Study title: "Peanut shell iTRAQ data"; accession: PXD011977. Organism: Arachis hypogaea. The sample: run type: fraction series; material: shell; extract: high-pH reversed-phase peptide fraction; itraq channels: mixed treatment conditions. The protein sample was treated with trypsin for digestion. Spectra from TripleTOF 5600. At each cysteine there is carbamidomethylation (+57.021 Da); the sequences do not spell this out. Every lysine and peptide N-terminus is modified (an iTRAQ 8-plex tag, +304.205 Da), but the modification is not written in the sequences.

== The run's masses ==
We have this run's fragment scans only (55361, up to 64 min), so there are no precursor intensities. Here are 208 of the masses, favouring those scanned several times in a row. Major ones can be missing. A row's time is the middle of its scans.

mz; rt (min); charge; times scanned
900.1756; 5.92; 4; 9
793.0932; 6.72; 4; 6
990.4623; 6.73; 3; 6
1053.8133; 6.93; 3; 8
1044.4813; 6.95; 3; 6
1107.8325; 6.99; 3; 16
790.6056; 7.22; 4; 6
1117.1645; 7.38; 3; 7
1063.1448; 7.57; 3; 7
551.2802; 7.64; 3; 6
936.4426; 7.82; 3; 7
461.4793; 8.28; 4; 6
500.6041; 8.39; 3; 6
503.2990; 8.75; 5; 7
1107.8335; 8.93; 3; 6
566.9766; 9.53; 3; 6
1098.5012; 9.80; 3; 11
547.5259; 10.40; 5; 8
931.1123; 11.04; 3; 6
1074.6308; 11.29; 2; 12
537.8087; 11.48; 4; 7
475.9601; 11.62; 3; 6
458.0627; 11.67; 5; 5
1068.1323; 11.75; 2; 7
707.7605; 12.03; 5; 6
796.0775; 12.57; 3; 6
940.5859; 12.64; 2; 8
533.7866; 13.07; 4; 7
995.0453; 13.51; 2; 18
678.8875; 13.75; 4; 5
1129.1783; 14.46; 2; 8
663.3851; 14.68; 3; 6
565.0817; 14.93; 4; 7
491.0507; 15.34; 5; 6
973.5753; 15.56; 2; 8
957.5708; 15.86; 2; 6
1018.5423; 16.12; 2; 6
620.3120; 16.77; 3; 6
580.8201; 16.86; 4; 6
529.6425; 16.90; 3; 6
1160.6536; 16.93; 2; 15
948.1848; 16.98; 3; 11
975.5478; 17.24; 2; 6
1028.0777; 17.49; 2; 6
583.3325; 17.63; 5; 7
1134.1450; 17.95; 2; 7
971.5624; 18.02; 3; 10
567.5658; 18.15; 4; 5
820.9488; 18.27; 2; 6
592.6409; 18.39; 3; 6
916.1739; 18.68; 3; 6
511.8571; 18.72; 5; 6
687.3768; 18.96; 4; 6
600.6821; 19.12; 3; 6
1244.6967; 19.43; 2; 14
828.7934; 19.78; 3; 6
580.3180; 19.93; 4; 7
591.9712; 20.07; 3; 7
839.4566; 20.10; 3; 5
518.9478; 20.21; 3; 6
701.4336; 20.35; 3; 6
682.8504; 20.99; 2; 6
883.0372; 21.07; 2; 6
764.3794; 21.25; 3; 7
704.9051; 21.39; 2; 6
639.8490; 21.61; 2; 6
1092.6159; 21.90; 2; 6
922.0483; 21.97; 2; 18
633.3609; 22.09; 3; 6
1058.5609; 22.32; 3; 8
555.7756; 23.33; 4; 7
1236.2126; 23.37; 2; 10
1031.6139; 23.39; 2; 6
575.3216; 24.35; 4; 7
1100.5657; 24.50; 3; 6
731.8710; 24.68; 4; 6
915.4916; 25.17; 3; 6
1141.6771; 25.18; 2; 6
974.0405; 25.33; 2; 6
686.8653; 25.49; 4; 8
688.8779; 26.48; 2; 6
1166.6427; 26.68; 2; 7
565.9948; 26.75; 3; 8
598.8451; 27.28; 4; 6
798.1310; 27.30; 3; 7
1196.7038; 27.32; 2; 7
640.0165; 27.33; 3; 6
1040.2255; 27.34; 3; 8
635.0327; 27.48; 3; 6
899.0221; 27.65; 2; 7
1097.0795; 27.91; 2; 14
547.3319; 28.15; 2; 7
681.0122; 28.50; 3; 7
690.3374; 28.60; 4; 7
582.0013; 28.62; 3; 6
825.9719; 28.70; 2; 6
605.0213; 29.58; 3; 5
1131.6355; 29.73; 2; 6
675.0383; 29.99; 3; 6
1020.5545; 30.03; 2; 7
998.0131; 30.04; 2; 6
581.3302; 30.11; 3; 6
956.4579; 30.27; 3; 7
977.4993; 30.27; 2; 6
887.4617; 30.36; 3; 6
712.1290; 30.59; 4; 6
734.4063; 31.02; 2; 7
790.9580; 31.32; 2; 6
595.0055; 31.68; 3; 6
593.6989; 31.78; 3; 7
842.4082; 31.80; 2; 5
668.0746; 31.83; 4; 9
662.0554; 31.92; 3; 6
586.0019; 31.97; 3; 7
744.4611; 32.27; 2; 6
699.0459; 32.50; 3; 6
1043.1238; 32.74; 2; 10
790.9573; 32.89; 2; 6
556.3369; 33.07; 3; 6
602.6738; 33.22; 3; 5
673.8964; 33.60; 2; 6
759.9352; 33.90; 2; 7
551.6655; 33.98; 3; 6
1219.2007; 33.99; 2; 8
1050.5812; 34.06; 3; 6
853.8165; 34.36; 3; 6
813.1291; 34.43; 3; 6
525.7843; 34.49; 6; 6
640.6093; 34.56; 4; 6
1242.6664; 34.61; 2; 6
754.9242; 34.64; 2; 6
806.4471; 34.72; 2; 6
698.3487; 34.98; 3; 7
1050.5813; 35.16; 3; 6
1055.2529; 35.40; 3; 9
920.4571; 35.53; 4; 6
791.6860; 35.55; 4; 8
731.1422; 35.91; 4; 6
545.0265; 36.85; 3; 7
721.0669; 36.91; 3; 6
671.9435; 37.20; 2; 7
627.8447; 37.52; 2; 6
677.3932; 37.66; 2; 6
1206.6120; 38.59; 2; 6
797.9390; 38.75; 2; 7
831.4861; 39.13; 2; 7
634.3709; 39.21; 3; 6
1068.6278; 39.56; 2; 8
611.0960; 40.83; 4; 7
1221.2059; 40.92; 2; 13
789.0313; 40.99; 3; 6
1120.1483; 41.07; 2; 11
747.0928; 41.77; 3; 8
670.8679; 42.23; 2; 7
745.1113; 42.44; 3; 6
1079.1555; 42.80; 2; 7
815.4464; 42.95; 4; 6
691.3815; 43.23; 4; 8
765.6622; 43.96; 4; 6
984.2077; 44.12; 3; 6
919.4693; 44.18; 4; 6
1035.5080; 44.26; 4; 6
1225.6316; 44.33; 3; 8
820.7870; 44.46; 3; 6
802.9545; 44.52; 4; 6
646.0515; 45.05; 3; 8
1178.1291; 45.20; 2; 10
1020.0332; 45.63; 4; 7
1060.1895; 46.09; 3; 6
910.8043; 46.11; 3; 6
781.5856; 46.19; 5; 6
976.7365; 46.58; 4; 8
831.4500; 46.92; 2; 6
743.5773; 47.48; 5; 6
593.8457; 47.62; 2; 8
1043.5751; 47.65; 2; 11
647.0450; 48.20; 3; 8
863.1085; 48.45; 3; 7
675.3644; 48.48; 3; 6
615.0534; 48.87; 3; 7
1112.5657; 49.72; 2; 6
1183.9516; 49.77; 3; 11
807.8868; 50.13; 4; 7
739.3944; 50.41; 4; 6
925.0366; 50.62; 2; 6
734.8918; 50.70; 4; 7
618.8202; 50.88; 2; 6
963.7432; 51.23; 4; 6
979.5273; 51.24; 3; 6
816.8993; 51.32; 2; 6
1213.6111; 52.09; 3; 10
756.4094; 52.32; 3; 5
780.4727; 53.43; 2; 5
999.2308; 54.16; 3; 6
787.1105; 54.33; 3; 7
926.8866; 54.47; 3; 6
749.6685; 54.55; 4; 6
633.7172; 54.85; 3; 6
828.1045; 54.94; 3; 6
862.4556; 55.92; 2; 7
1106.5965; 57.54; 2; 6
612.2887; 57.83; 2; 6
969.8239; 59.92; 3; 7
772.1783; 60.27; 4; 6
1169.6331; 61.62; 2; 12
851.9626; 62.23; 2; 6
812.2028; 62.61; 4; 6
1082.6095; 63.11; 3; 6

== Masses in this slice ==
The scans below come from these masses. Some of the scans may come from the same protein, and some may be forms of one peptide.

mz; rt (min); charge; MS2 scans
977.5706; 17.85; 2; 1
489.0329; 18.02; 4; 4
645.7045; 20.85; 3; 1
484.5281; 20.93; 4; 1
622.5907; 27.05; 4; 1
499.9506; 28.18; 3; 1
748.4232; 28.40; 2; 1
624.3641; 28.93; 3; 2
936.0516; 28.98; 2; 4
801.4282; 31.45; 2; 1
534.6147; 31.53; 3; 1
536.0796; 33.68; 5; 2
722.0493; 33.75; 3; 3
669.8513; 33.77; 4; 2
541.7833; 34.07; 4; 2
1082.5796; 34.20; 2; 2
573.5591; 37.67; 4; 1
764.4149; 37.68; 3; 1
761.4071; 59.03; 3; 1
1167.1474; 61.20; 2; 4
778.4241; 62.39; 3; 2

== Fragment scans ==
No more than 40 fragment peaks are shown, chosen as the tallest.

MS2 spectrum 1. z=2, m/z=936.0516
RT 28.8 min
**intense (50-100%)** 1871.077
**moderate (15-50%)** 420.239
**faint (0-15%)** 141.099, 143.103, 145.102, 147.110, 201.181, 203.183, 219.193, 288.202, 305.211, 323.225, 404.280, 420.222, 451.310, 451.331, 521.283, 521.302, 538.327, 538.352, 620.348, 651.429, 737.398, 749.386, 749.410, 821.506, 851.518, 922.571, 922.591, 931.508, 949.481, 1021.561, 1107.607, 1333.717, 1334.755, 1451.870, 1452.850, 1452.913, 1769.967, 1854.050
Call: N(+0.98)TVESITGIISK, probability 99%
Labelled peaks: 305.211 intact tag, 420.239 b1+, 451.310 y1+, 521.283 b2+, 538.352 y2+, 620.348 b3+, 651.429 y3+, 749.410 b4+, 922.591 y6+, 931.508 b6-H2O+, 1451.870 y11+

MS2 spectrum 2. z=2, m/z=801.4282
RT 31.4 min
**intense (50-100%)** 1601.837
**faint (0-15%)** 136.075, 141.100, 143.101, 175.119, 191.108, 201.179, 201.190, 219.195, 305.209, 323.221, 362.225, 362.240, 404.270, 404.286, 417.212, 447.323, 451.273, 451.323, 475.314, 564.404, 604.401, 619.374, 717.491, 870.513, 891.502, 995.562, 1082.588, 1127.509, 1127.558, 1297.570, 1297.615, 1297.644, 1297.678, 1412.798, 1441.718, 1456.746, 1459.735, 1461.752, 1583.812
Call: GLSSLEMEYIR, probability 90%
Labelled peaks: 136.075 imm Y, 175.119 y1+, 362.240 b1+, 447.323 a2+, 451.273 y3+, 475.314 b2+, 891.502 b6+, 1127.558 y9+

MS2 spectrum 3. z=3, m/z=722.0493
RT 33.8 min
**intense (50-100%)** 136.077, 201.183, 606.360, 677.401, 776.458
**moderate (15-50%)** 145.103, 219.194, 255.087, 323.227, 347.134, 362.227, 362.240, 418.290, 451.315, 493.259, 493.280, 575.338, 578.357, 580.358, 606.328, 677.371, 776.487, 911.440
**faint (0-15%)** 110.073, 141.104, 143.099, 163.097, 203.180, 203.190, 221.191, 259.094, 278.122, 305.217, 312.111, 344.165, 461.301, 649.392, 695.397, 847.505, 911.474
Call: GMLAVYNSLSEDEK, probability 99%
Labelled peaks: 136.077 imm Y, 305.217 intact tag, 362.240 b1+, 451.315 y1+, 493.280 b2+, 578.357 a3+, 580.358 y2+, 606.360 b3+, 677.371 y3-H2O+, 677.401 b4+, 695.397 y3+, 776.458 b5+, 911.474 y5+

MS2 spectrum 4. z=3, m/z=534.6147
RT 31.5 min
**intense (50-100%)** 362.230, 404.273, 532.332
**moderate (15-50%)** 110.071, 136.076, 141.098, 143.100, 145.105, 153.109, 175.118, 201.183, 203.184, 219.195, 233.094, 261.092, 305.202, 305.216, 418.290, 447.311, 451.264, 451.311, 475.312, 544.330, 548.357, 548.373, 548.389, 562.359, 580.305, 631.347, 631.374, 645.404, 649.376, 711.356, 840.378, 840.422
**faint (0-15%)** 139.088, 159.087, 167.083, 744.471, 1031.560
The same neutral mass as scan 2, at another charge and at about the same time. Recurring here: scan 2's b1+, b2+, y1+ and y3+.
Call: GLSSLEMEYIR, probability 99%
Labelled peaks: 136.076 imm Y, 175.118 y1+, 362.230 b1+, 451.264 y3+, 475.312 b2+, 544.330 b3-H2O+, 562.359 b3+, 580.305 y4+, 631.374 b4-H2O+, 649.376 b4+, 711.356 y5+, 840.378 y6+

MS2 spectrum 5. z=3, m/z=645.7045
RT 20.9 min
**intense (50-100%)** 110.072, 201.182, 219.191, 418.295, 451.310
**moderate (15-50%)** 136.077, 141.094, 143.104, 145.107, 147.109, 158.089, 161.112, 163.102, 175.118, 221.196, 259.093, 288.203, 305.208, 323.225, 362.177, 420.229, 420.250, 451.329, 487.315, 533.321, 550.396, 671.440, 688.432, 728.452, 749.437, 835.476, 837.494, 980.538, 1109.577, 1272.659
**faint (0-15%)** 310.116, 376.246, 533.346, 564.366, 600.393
Call: IS(-18.01)LAGHDEYIVK, probability 90%
Labelled peaks: 110.072 imm H, 136.077 imm Y, 305.208 intact tag, 418.295 b1+, 451.310 y1+, 487.315 b2+, 533.346 y2-NH3+, 550.396 y2+, 600.393 b3+, 671.440 b4+, 728.452 b5+, 980.538 b7+, 1109.577 b8+, 1272.659 b9+

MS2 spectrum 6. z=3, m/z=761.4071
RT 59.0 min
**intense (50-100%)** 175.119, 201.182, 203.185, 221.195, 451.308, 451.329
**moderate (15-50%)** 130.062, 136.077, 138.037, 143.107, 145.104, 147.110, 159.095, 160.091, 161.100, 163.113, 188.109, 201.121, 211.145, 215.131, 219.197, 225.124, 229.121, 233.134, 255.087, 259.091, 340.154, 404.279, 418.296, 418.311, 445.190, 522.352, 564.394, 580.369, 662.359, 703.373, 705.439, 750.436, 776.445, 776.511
Call: IQSVPLVIGQFM(+15.99)EMVDR, probability 35%; alternatively IQSVPLVIGQFMEM(+15.99)VDR, probability 25%; alternatively anything else, probability 40%
Labelled peaks under the best match: 175.119 y1+, 418.296 b1+

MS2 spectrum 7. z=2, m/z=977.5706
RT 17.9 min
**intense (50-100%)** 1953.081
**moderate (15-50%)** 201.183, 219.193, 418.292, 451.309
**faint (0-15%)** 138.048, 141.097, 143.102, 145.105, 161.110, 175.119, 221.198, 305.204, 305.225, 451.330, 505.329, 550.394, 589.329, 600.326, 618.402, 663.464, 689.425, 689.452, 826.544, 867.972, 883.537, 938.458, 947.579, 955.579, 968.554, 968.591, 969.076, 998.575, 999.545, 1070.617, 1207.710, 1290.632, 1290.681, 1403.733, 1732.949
Call: ISLAGHDEYIVK with an M+1 precursor, probability 99%
Labelled peaks: 418.292 b1+, 451.309 y1+, 505.329 b2+, 550.394 y2+, 618.402 b3+, 663.464 y3+, 689.452 b4+, 826.544 y4+, 883.537 b6+, 955.579 y5+, 968.554 p-NH3++, 998.575 b7+, 1070.617 y6+, 1290.681 b9+, 1403.733 b10+

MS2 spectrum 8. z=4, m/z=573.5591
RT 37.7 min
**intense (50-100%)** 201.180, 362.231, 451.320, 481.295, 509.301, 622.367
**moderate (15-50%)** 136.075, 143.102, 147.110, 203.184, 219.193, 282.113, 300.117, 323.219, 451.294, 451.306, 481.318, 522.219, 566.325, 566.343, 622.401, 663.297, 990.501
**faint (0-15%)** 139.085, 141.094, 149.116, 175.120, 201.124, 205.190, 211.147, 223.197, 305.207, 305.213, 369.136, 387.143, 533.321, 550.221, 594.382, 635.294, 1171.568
Call: GFLPSDSYLLDNVDK, probability 90%
Labelled peaks: 136.075 imm Y, 300.117 PSD internal, 305.213 intact tag, 362.231 b1+, 451.320 y1+, 509.301 b2+, 566.343 y2+, 594.382 a3+, 663.297 PSDSYL internal, 990.501 b7-H2O+

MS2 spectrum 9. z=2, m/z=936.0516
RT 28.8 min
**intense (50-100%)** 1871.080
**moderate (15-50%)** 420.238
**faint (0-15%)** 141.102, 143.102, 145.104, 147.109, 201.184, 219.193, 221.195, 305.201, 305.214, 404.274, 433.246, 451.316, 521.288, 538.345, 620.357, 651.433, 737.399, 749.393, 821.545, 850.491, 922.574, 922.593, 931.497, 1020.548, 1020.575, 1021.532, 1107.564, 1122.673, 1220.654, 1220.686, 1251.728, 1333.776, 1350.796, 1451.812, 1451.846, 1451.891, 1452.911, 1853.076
Same precursor as scan 1 and at about the same time. Shared peaks include that scan's b2+, b3+, b4+, y1+, y2+, y3+, y6+ and y11+.
Call: N(+0.98)TVESITGIISK, probability 99%
Labelled peaks: 305.214 intact tag, 420.238 b1+, 451.316 y1+, 521.288 b2+, 538.345 y2+, 620.357 b3+, 651.433 y3+, 749.393 b4+, 821.545 y5+, 922.593 y6+, 931.497 b6-H2O+, 1107.564 b8+, 1220.654 b9+, 1251.728 y9+, 1333.776 b10+, 1350.796 y10+, 1451.846 y11+, 1871.080 p+

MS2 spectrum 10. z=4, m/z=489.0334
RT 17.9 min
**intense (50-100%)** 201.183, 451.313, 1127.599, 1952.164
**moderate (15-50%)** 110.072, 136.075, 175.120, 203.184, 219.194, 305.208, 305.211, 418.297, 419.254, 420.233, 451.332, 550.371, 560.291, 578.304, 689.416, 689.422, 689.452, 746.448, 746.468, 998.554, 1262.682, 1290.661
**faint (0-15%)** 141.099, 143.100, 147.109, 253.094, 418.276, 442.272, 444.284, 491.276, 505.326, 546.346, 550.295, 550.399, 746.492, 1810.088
Compared with scan 5, this peptide measures about 18.01 Da heavier. The peaks in common include that scan's b1+ and y1+. Shifted by that mass: that scan's b2+ to 505.326, b4+ to 689.452, b5+ to 746.468, b7+ to 998.554, b8+ to 1127.599.
Call: ISLAGHDEYIVK, probability 99%
Labelled peaks: 110.072 imm H, 136.075 imm Y, 305.211 intact tag, 418.297 b1+, 442.272 b6++, 451.313 y1+, 505.326 b2+, 689.452 b4+, 746.468 b5+, 998.554 b7+, 1127.599 b8+, 1290.661 b9+

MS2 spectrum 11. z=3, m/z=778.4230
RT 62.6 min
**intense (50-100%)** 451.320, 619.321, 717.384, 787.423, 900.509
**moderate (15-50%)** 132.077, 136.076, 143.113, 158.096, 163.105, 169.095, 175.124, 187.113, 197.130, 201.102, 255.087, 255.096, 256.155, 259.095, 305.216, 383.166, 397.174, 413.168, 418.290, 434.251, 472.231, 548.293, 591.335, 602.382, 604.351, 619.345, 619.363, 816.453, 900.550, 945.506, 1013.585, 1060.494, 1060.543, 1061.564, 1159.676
Call: ENAPAIIFIDEVDAIATAR, probability 99%
Labelled peaks: 434.251 b1+, 548.293 b2+, 591.335 a3+, 619.345 b3+, 717.384 y7+, 787.423 b5+, 816.453 y8+, 900.509 b6+, 945.506 y9+, 1013.585 b7+, 1060.543 y10+

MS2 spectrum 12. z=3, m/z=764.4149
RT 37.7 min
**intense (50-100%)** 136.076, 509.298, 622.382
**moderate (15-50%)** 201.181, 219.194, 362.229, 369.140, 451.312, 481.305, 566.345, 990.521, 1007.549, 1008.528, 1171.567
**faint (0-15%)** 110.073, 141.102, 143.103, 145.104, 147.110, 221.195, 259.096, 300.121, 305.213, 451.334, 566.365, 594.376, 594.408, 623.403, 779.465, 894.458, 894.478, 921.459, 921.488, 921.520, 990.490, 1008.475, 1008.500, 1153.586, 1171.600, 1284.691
Same neutral mass as scan 8, in a different charge state and at about the same time. The peaks in common include scan 8's b1+, b2+, y1+ and y2+.
Call: GFLPSDSYLLDNVDK, probability 99%
Labelled peaks: 136.076 imm Y, 305.213 intact tag, 362.229 b1+, 451.312 y1+, 481.305 a2+, 509.298 b2+, 566.345 y2+, 594.376 a3+, 622.382 b3+, 779.465 y4+, 894.478 y5+, 921.488 b6+, 990.521 b7-H2O+, 1007.549 y6+, 1008.528 b7+, 1153.586 b8-H2O+, 1171.600 b8+, 1284.691 b9+

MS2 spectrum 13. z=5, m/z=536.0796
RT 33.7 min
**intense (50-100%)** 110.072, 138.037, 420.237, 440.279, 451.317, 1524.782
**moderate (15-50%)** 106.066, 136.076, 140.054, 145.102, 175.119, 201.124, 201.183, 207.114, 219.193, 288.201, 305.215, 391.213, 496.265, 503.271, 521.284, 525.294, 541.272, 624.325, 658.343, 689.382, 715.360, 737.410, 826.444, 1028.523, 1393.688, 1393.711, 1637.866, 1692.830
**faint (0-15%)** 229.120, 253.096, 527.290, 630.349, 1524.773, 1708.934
Call: QGQAHMALHDIDAAVESFK, probability 90%
Labelled peaks: 110.072 imm H, 451.317 y1+, 541.272 b12+++, 689.382 b4+, 826.444 b5+, 1028.523 b7+, 1393.688 b10+, 1692.830 b13+

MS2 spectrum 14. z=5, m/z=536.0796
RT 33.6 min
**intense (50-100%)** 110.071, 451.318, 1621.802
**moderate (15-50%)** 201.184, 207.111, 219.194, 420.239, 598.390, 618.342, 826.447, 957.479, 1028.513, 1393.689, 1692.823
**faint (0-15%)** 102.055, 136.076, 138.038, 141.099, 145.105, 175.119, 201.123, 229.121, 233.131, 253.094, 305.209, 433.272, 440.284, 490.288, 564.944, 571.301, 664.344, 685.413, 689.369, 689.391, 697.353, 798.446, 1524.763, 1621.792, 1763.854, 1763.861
Same precursor as scan 13 and at about the same time. The peaks in common include that scan's b4+, b5+, b7+, b10+, b13+ and y1+.
Call: QGQAHMALHDIDAAVESFK, probability 99%
Labelled peaks: 102.055 imm E, 110.071 imm H, 305.209 intact tag, 433.272 b1+, 451.318 y1+, 490.288 b2+, 564.944 b13+++, 571.301 b8++, 598.390 y2+, 618.342 b3+, 685.413 y3+, 689.391 b4+, 697.353 b10++, 798.446 a5+, 826.447 b5+, 957.479 b6+, 1028.513 b7+, 1393.689 b10+, 1621.802 b12+, 1692.823 b13+, 1763.861 b14+

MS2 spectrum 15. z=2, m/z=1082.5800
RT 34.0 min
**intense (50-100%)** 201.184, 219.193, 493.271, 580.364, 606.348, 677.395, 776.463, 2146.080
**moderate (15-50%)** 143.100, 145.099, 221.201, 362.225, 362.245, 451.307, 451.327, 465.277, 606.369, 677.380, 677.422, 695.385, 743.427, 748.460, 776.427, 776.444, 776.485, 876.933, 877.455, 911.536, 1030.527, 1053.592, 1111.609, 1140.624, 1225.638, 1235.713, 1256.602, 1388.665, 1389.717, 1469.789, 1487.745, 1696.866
The same neutral mass as scan 3, at another charge and at about the same time. Recurring here: that scan's b2+, b3+, b4+, b5+, y2+ and y3+.
Call: GMLAVYNSLSEDEK, probability 99%
Labelled peaks: 465.277 a2+, 493.271 b2+, 580.364 y2+, 606.369 b3+, 677.380 y3-H2O+, 677.395 b4+, 695.385 y3+, 776.463 b5+, 1140.624 b8+, 1225.638 y8+, 1388.665 y9+, 1469.789 b11+, 1487.745 y10+

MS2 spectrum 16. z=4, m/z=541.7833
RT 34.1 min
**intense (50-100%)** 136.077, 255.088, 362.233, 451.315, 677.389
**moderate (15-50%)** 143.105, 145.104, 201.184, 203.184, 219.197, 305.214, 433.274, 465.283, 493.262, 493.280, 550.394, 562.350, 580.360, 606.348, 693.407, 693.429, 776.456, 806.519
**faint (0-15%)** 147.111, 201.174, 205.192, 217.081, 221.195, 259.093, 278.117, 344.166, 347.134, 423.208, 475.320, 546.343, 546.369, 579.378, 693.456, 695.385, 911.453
The same neutral mass as scan 3, at another charge and at about the same time. Recurring here: scan 3's b1+, b2+, b3+, b4+, b5+, y1+, y2+ and y3+.
Call: GMLAVYNSLSEDEK, probability 99%
Labelled peaks: 136.077 imm Y, 217.081 SE internal, 362.233 b1+, 451.315 y1+, 465.283 a2+, 493.280 b2+, 562.350 y2-H2O+, 580.360 y2+, 606.348 b3+, 677.389 b4+, 695.385 y3+, 776.456 b5+, 911.453 y5+

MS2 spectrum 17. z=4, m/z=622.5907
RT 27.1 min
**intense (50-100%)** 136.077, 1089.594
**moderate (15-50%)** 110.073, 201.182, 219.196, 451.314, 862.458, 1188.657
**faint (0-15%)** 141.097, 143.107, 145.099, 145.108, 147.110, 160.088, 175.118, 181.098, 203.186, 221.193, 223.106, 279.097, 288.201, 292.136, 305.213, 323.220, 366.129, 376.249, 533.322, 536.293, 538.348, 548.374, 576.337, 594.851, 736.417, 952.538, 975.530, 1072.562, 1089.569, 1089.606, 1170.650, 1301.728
Call: unidentified

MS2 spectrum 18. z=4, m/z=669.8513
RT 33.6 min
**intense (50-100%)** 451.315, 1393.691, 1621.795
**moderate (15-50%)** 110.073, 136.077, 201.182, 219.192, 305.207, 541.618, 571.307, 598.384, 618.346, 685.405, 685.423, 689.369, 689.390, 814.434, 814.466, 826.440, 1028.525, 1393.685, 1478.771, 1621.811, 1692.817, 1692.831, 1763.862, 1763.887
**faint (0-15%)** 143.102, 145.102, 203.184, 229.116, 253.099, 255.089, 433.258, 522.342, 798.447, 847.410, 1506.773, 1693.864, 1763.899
The same neutral mass as scan 13, in a different charge state and at about the same time. Shared peaks include scan 13's b4+, b5+, b7+, b10+, b13+ and y1+.
Call: QGQAHMALHDIDAAVESFK, probability 99%
Labelled peaks: 110.073 imm H, 229.116 DI internal, 451.315 y1+, 571.307 b8++, 598.384 y2+, 618.346 b3+, 685.423 y3+, 689.390 b4+, 798.447 a5+, 814.466 y4+, 826.440 b5+, 1028.525 b7+, 1393.691 b10+, 1478.771 a11+, 1506.773 b11+, 1621.811 b12+, 1692.831 b13+, 1763.887 b14+

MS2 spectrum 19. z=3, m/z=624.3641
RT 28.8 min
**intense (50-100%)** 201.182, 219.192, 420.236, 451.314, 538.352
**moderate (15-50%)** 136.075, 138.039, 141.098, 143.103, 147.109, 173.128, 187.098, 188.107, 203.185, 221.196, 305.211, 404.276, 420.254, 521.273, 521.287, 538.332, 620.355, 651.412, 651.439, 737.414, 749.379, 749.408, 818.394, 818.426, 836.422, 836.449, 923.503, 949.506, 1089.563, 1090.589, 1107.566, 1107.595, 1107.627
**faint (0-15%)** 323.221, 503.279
Same neutral mass as scan 1, at another charge and at about the same time. The peaks in common include scan 1's b1+, b2+, b3+, b4+, y1+, y2+ and y3+.
Call: N(+0.98)TVESITGIISK, probability 99%
Labelled peaks: 305.211 intact tag, 420.236 b1+, 451.314 y1+, 503.279 b2-H2O+, 521.287 b2+, 538.352 y2+, 620.355 b3+, 651.439 y3+, 749.408 b4+, 818.426 b5-H2O+, 836.422 b5+, 949.506 b6+, 1089.563 b8-H2O+, 1107.595 b8+

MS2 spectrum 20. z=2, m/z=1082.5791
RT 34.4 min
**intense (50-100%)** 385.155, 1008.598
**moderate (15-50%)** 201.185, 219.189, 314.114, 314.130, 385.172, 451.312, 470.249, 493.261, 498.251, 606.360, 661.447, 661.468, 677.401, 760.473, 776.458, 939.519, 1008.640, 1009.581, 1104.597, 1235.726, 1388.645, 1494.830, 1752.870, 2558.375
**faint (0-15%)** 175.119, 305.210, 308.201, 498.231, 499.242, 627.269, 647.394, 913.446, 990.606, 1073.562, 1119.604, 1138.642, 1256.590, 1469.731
The same precursor as scan 15 and at about the same time. Recurring here: scan 15's b2+, b3+, b4+ and b5+.
Call: GMLAVYNSLSEDEK, probability 90%
Labelled peaks: 305.210 intact tag, 451.312 y1+, 493.261 b2+, 606.360 b3+, 677.401 b4+, 776.458 b5+, 939.519 b6+, 1073.562 p-H2O++, 1469.731 y10-H2O+

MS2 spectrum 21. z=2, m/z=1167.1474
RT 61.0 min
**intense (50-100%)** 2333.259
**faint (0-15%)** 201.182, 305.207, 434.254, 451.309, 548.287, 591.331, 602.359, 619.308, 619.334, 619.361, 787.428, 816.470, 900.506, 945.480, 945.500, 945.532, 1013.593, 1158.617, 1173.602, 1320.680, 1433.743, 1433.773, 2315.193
Same neutral mass as scan 11, in a different charge state, but 2 min earlier. Recurring here: scan 11's b1+, b3+, b5+, b6+, b7+, y8+ and y9+.
Call: ENAPAIIFIDEVDAIATAR, probability 99%
Labelled peaks: 434.254 b1+, 591.331 a3+, 602.359 y6+, 619.334 b3+, 787.428 b5+, 816.470 y8+, 900.506 b6+, 945.500 y9+, 1013.593 b7+, 1158.617 p-NH3++, 1173.602 y11+, 1320.680 y12+, 1433.773 y13+, 2333.259 p+

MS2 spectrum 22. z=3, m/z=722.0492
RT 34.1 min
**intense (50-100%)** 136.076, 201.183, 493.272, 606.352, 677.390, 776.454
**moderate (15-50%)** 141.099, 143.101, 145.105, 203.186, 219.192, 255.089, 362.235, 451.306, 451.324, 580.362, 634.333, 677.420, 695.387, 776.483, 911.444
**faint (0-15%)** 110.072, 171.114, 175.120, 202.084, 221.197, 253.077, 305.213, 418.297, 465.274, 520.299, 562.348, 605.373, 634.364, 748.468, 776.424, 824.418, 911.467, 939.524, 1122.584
Same precursor as scan 3 and at about the same time. The peaks in common include scan 3's b2+, b3+, b4+, b5+, y1+, y2+, y3+ and y5+.
Call: GMLAVYNSLSEDEK, probability 99%
Labelled peaks: 136.076 imm Y, 171.114 AV internal, 305.213 intact tag, 362.235 b1+, 451.324 y1+, 465.274 a2+, 493.272 b2+, 562.348 y2-H2O+, 580.362 y2+, 606.352 b3+, 677.390 b4+, 695.387 y3+, 748.468 a5+, 776.454 b5+, 824.418 y4+, 911.467 y5+, 939.524 b6+, 1122.584 b8-H2O+

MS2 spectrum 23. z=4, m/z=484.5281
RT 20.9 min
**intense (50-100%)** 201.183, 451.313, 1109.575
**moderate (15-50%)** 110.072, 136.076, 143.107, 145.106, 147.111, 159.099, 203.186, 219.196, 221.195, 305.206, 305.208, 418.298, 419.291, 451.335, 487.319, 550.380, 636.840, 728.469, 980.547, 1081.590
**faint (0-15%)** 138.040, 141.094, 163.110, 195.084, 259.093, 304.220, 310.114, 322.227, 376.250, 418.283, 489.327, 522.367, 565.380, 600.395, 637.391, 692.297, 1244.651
The same neutral mass as scan 5, in a different charge state and at about the same time. Shared peaks include that scan's b1+, b2+, b3+, b5+, b7+, b8+ and y1+.
Call: IS(-18.01)LAGHDEYIVK, probability 85%; alternatively anything else, probability 15%
Labelled peaks: 110.072 imm H, 136.076 imm Y, 310.114 GHD internal, 418.298 b1+, 451.313 y1+, 487.319 b2+, 550.380 y2+, 600.395 b3+, 636.840 b9++, 728.469 b5+, 980.547 b7+, 1081.590 a8+, 1109.575 b8+

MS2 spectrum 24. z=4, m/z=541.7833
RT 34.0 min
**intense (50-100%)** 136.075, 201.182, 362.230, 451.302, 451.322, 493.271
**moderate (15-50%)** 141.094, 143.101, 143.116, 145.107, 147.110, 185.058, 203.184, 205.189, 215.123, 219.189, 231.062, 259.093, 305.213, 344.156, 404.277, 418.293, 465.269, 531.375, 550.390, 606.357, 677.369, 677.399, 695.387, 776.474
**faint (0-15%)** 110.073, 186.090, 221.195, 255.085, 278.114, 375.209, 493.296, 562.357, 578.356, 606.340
Same precursor as scan 16 and at about the same time. Shared peaks include that scan's b1+, b2+, b3+, b4+, b5+, y1+ and y3+.
Call: GMLAVYNSLSEDEK, probability 99%
Labelled peaks: 136.075 imm Y, 305.213 intact tag, 362.230 b1+, 451.322 y1+, 493.271 b2+, 562.357 y2-H2O+, 578.356 a3+, 606.357 b3+, 677.369 y3-H2O+, 677.399 b4+, 695.387 y3+, 776.474 b5+

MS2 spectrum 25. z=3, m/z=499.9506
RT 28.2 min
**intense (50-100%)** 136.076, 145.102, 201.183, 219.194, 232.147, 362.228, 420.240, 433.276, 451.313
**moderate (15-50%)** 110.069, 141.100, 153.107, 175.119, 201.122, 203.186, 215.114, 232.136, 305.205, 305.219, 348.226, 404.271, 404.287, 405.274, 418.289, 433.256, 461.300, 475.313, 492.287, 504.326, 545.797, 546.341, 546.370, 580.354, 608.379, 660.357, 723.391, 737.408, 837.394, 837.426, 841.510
Call: GALLDTEFAVR with an M+2 precursor, probability 75%; alternatively VGFEVVTLDGR with an M+2 precursor, probability 5%; alternatively anything else, probability 20%
Labelled peaks under the best match: 175.119 y1+, 362.228 b1+, 405.274 a2+, 433.276 b2+, 492.287 y4+, 837.426 y7+

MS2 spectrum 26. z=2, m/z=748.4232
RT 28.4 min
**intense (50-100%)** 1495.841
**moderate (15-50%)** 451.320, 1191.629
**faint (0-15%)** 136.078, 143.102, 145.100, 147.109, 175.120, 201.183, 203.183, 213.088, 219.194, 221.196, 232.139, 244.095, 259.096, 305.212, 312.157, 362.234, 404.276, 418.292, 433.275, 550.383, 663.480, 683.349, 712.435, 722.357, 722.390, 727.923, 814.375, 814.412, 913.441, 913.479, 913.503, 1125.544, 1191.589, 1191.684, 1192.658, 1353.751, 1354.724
Call: GALLDTEFAVR, probability 55%; alternatively anything else, probability 45%
Labelled peaks: 175.120 y1+, 305.212 intact tag, 362.234 b1+, 433.275 b2+, 722.390 y6+, 1495.841 p+

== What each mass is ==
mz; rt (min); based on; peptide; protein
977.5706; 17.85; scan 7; ISLAGHDEYIVK with an M+1 precursor; Ketol-acid reductoisomerase, chloroplastic (A0A445A4W1)
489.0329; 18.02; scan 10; ISLAGHDEYIVK; Ketol-acid reductoisomerase, chloroplastic (A0A445A4W1)
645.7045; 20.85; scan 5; IS(-18.01)LAGHDEYIVK; Ketol-acid reductoisomerase, chloroplastic (A0A445A4W1)
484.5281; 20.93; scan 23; IS(-18.01)LAGHDEYIVK; Ketol-acid reductoisomerase, chloroplastic (A0A445A4W1)
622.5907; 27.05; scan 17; unassigned; -
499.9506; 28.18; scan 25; GALLDTEFAVR with an M+2 precursor (uncertain); peptidylprolyl isomerase (A0A445B783), if the peptide is right
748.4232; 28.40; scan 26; GALLDTEFAVR (uncertain); peptidylprolyl isomerase (A0A445B783), if the peptide is right
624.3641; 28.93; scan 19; N(+0.98)TVESITGIISK; Ketol-acid reductoisomerase, chloroplastic (A0A445A4W1)
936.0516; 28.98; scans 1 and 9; N(+0.98)TVESITGIISK; Ketol-acid reductoisomerase, chloroplastic (A0A445A4W1)
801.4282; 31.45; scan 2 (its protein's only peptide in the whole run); GLSSLEMEYIR; Abscisic acid receptor PYL8 (A0A445CVE0) (rests on one peptide)
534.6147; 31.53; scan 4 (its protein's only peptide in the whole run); GLSSLEMEYIR; Abscisic acid receptor PYL8 (A0A445CVE0) (rests on one peptide)
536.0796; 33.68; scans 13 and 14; QGQAHMALHDIDAAVESFK; a variant or close relative of peptidylprolyl isomerase (A0A445B783)
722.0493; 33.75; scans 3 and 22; GMLAVYNSLSEDEK; Ketol-acid reductoisomerase, chloroplastic (A0A445A4W1)
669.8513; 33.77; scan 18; QGQAHMALHDIDAAVESFK; a variant or close relative of peptidylprolyl isomerase (A0A445B783)
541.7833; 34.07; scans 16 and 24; GMLAVYNSLSEDEK; Ketol-acid reductoisomerase, chloroplastic (A0A445A4W1)
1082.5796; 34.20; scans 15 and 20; GMLAVYNSLSEDEK; Ketol-acid reductoisomerase, chloroplastic (A0A445A4W1)
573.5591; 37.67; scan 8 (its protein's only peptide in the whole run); GFLPSDSYLLDNVDK; Proline iminopeptidase (A0A444WXU4) (rests on one peptide)
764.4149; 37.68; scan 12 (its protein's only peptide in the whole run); GFLPSDSYLLDNVDK; Proline iminopeptidase (A0A444WXU4) (rests on one peptide)
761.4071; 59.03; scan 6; IQSVPLVIGQFM(+15.99)EMVDR (only a guess); 26S proteasome regulatory subunit 6B homolog (A0A445ESM3), if the peptide is right
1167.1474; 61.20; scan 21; ENAPAIIFIDEVDAIATAR; 26S proteasome regulatory subunit 6B homolog (A0A445ESM3)
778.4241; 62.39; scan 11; ENAPAIIFIDEVDAIATAR; 26S proteasome regulatory subunit 6B homolog (A0A445ESM3)

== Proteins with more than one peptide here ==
- Scans 1, 3, 5, 7, 9, 10, 15, 16, 19, 20, 22, 23 and 24: 3 peptides of Ketol-acid reductoisomerase, chloroplastic (Ahy_B03g066672, A0A445A4W1). These scans cover residues 82-93, 335-346 and 352-365 of its 581 residues.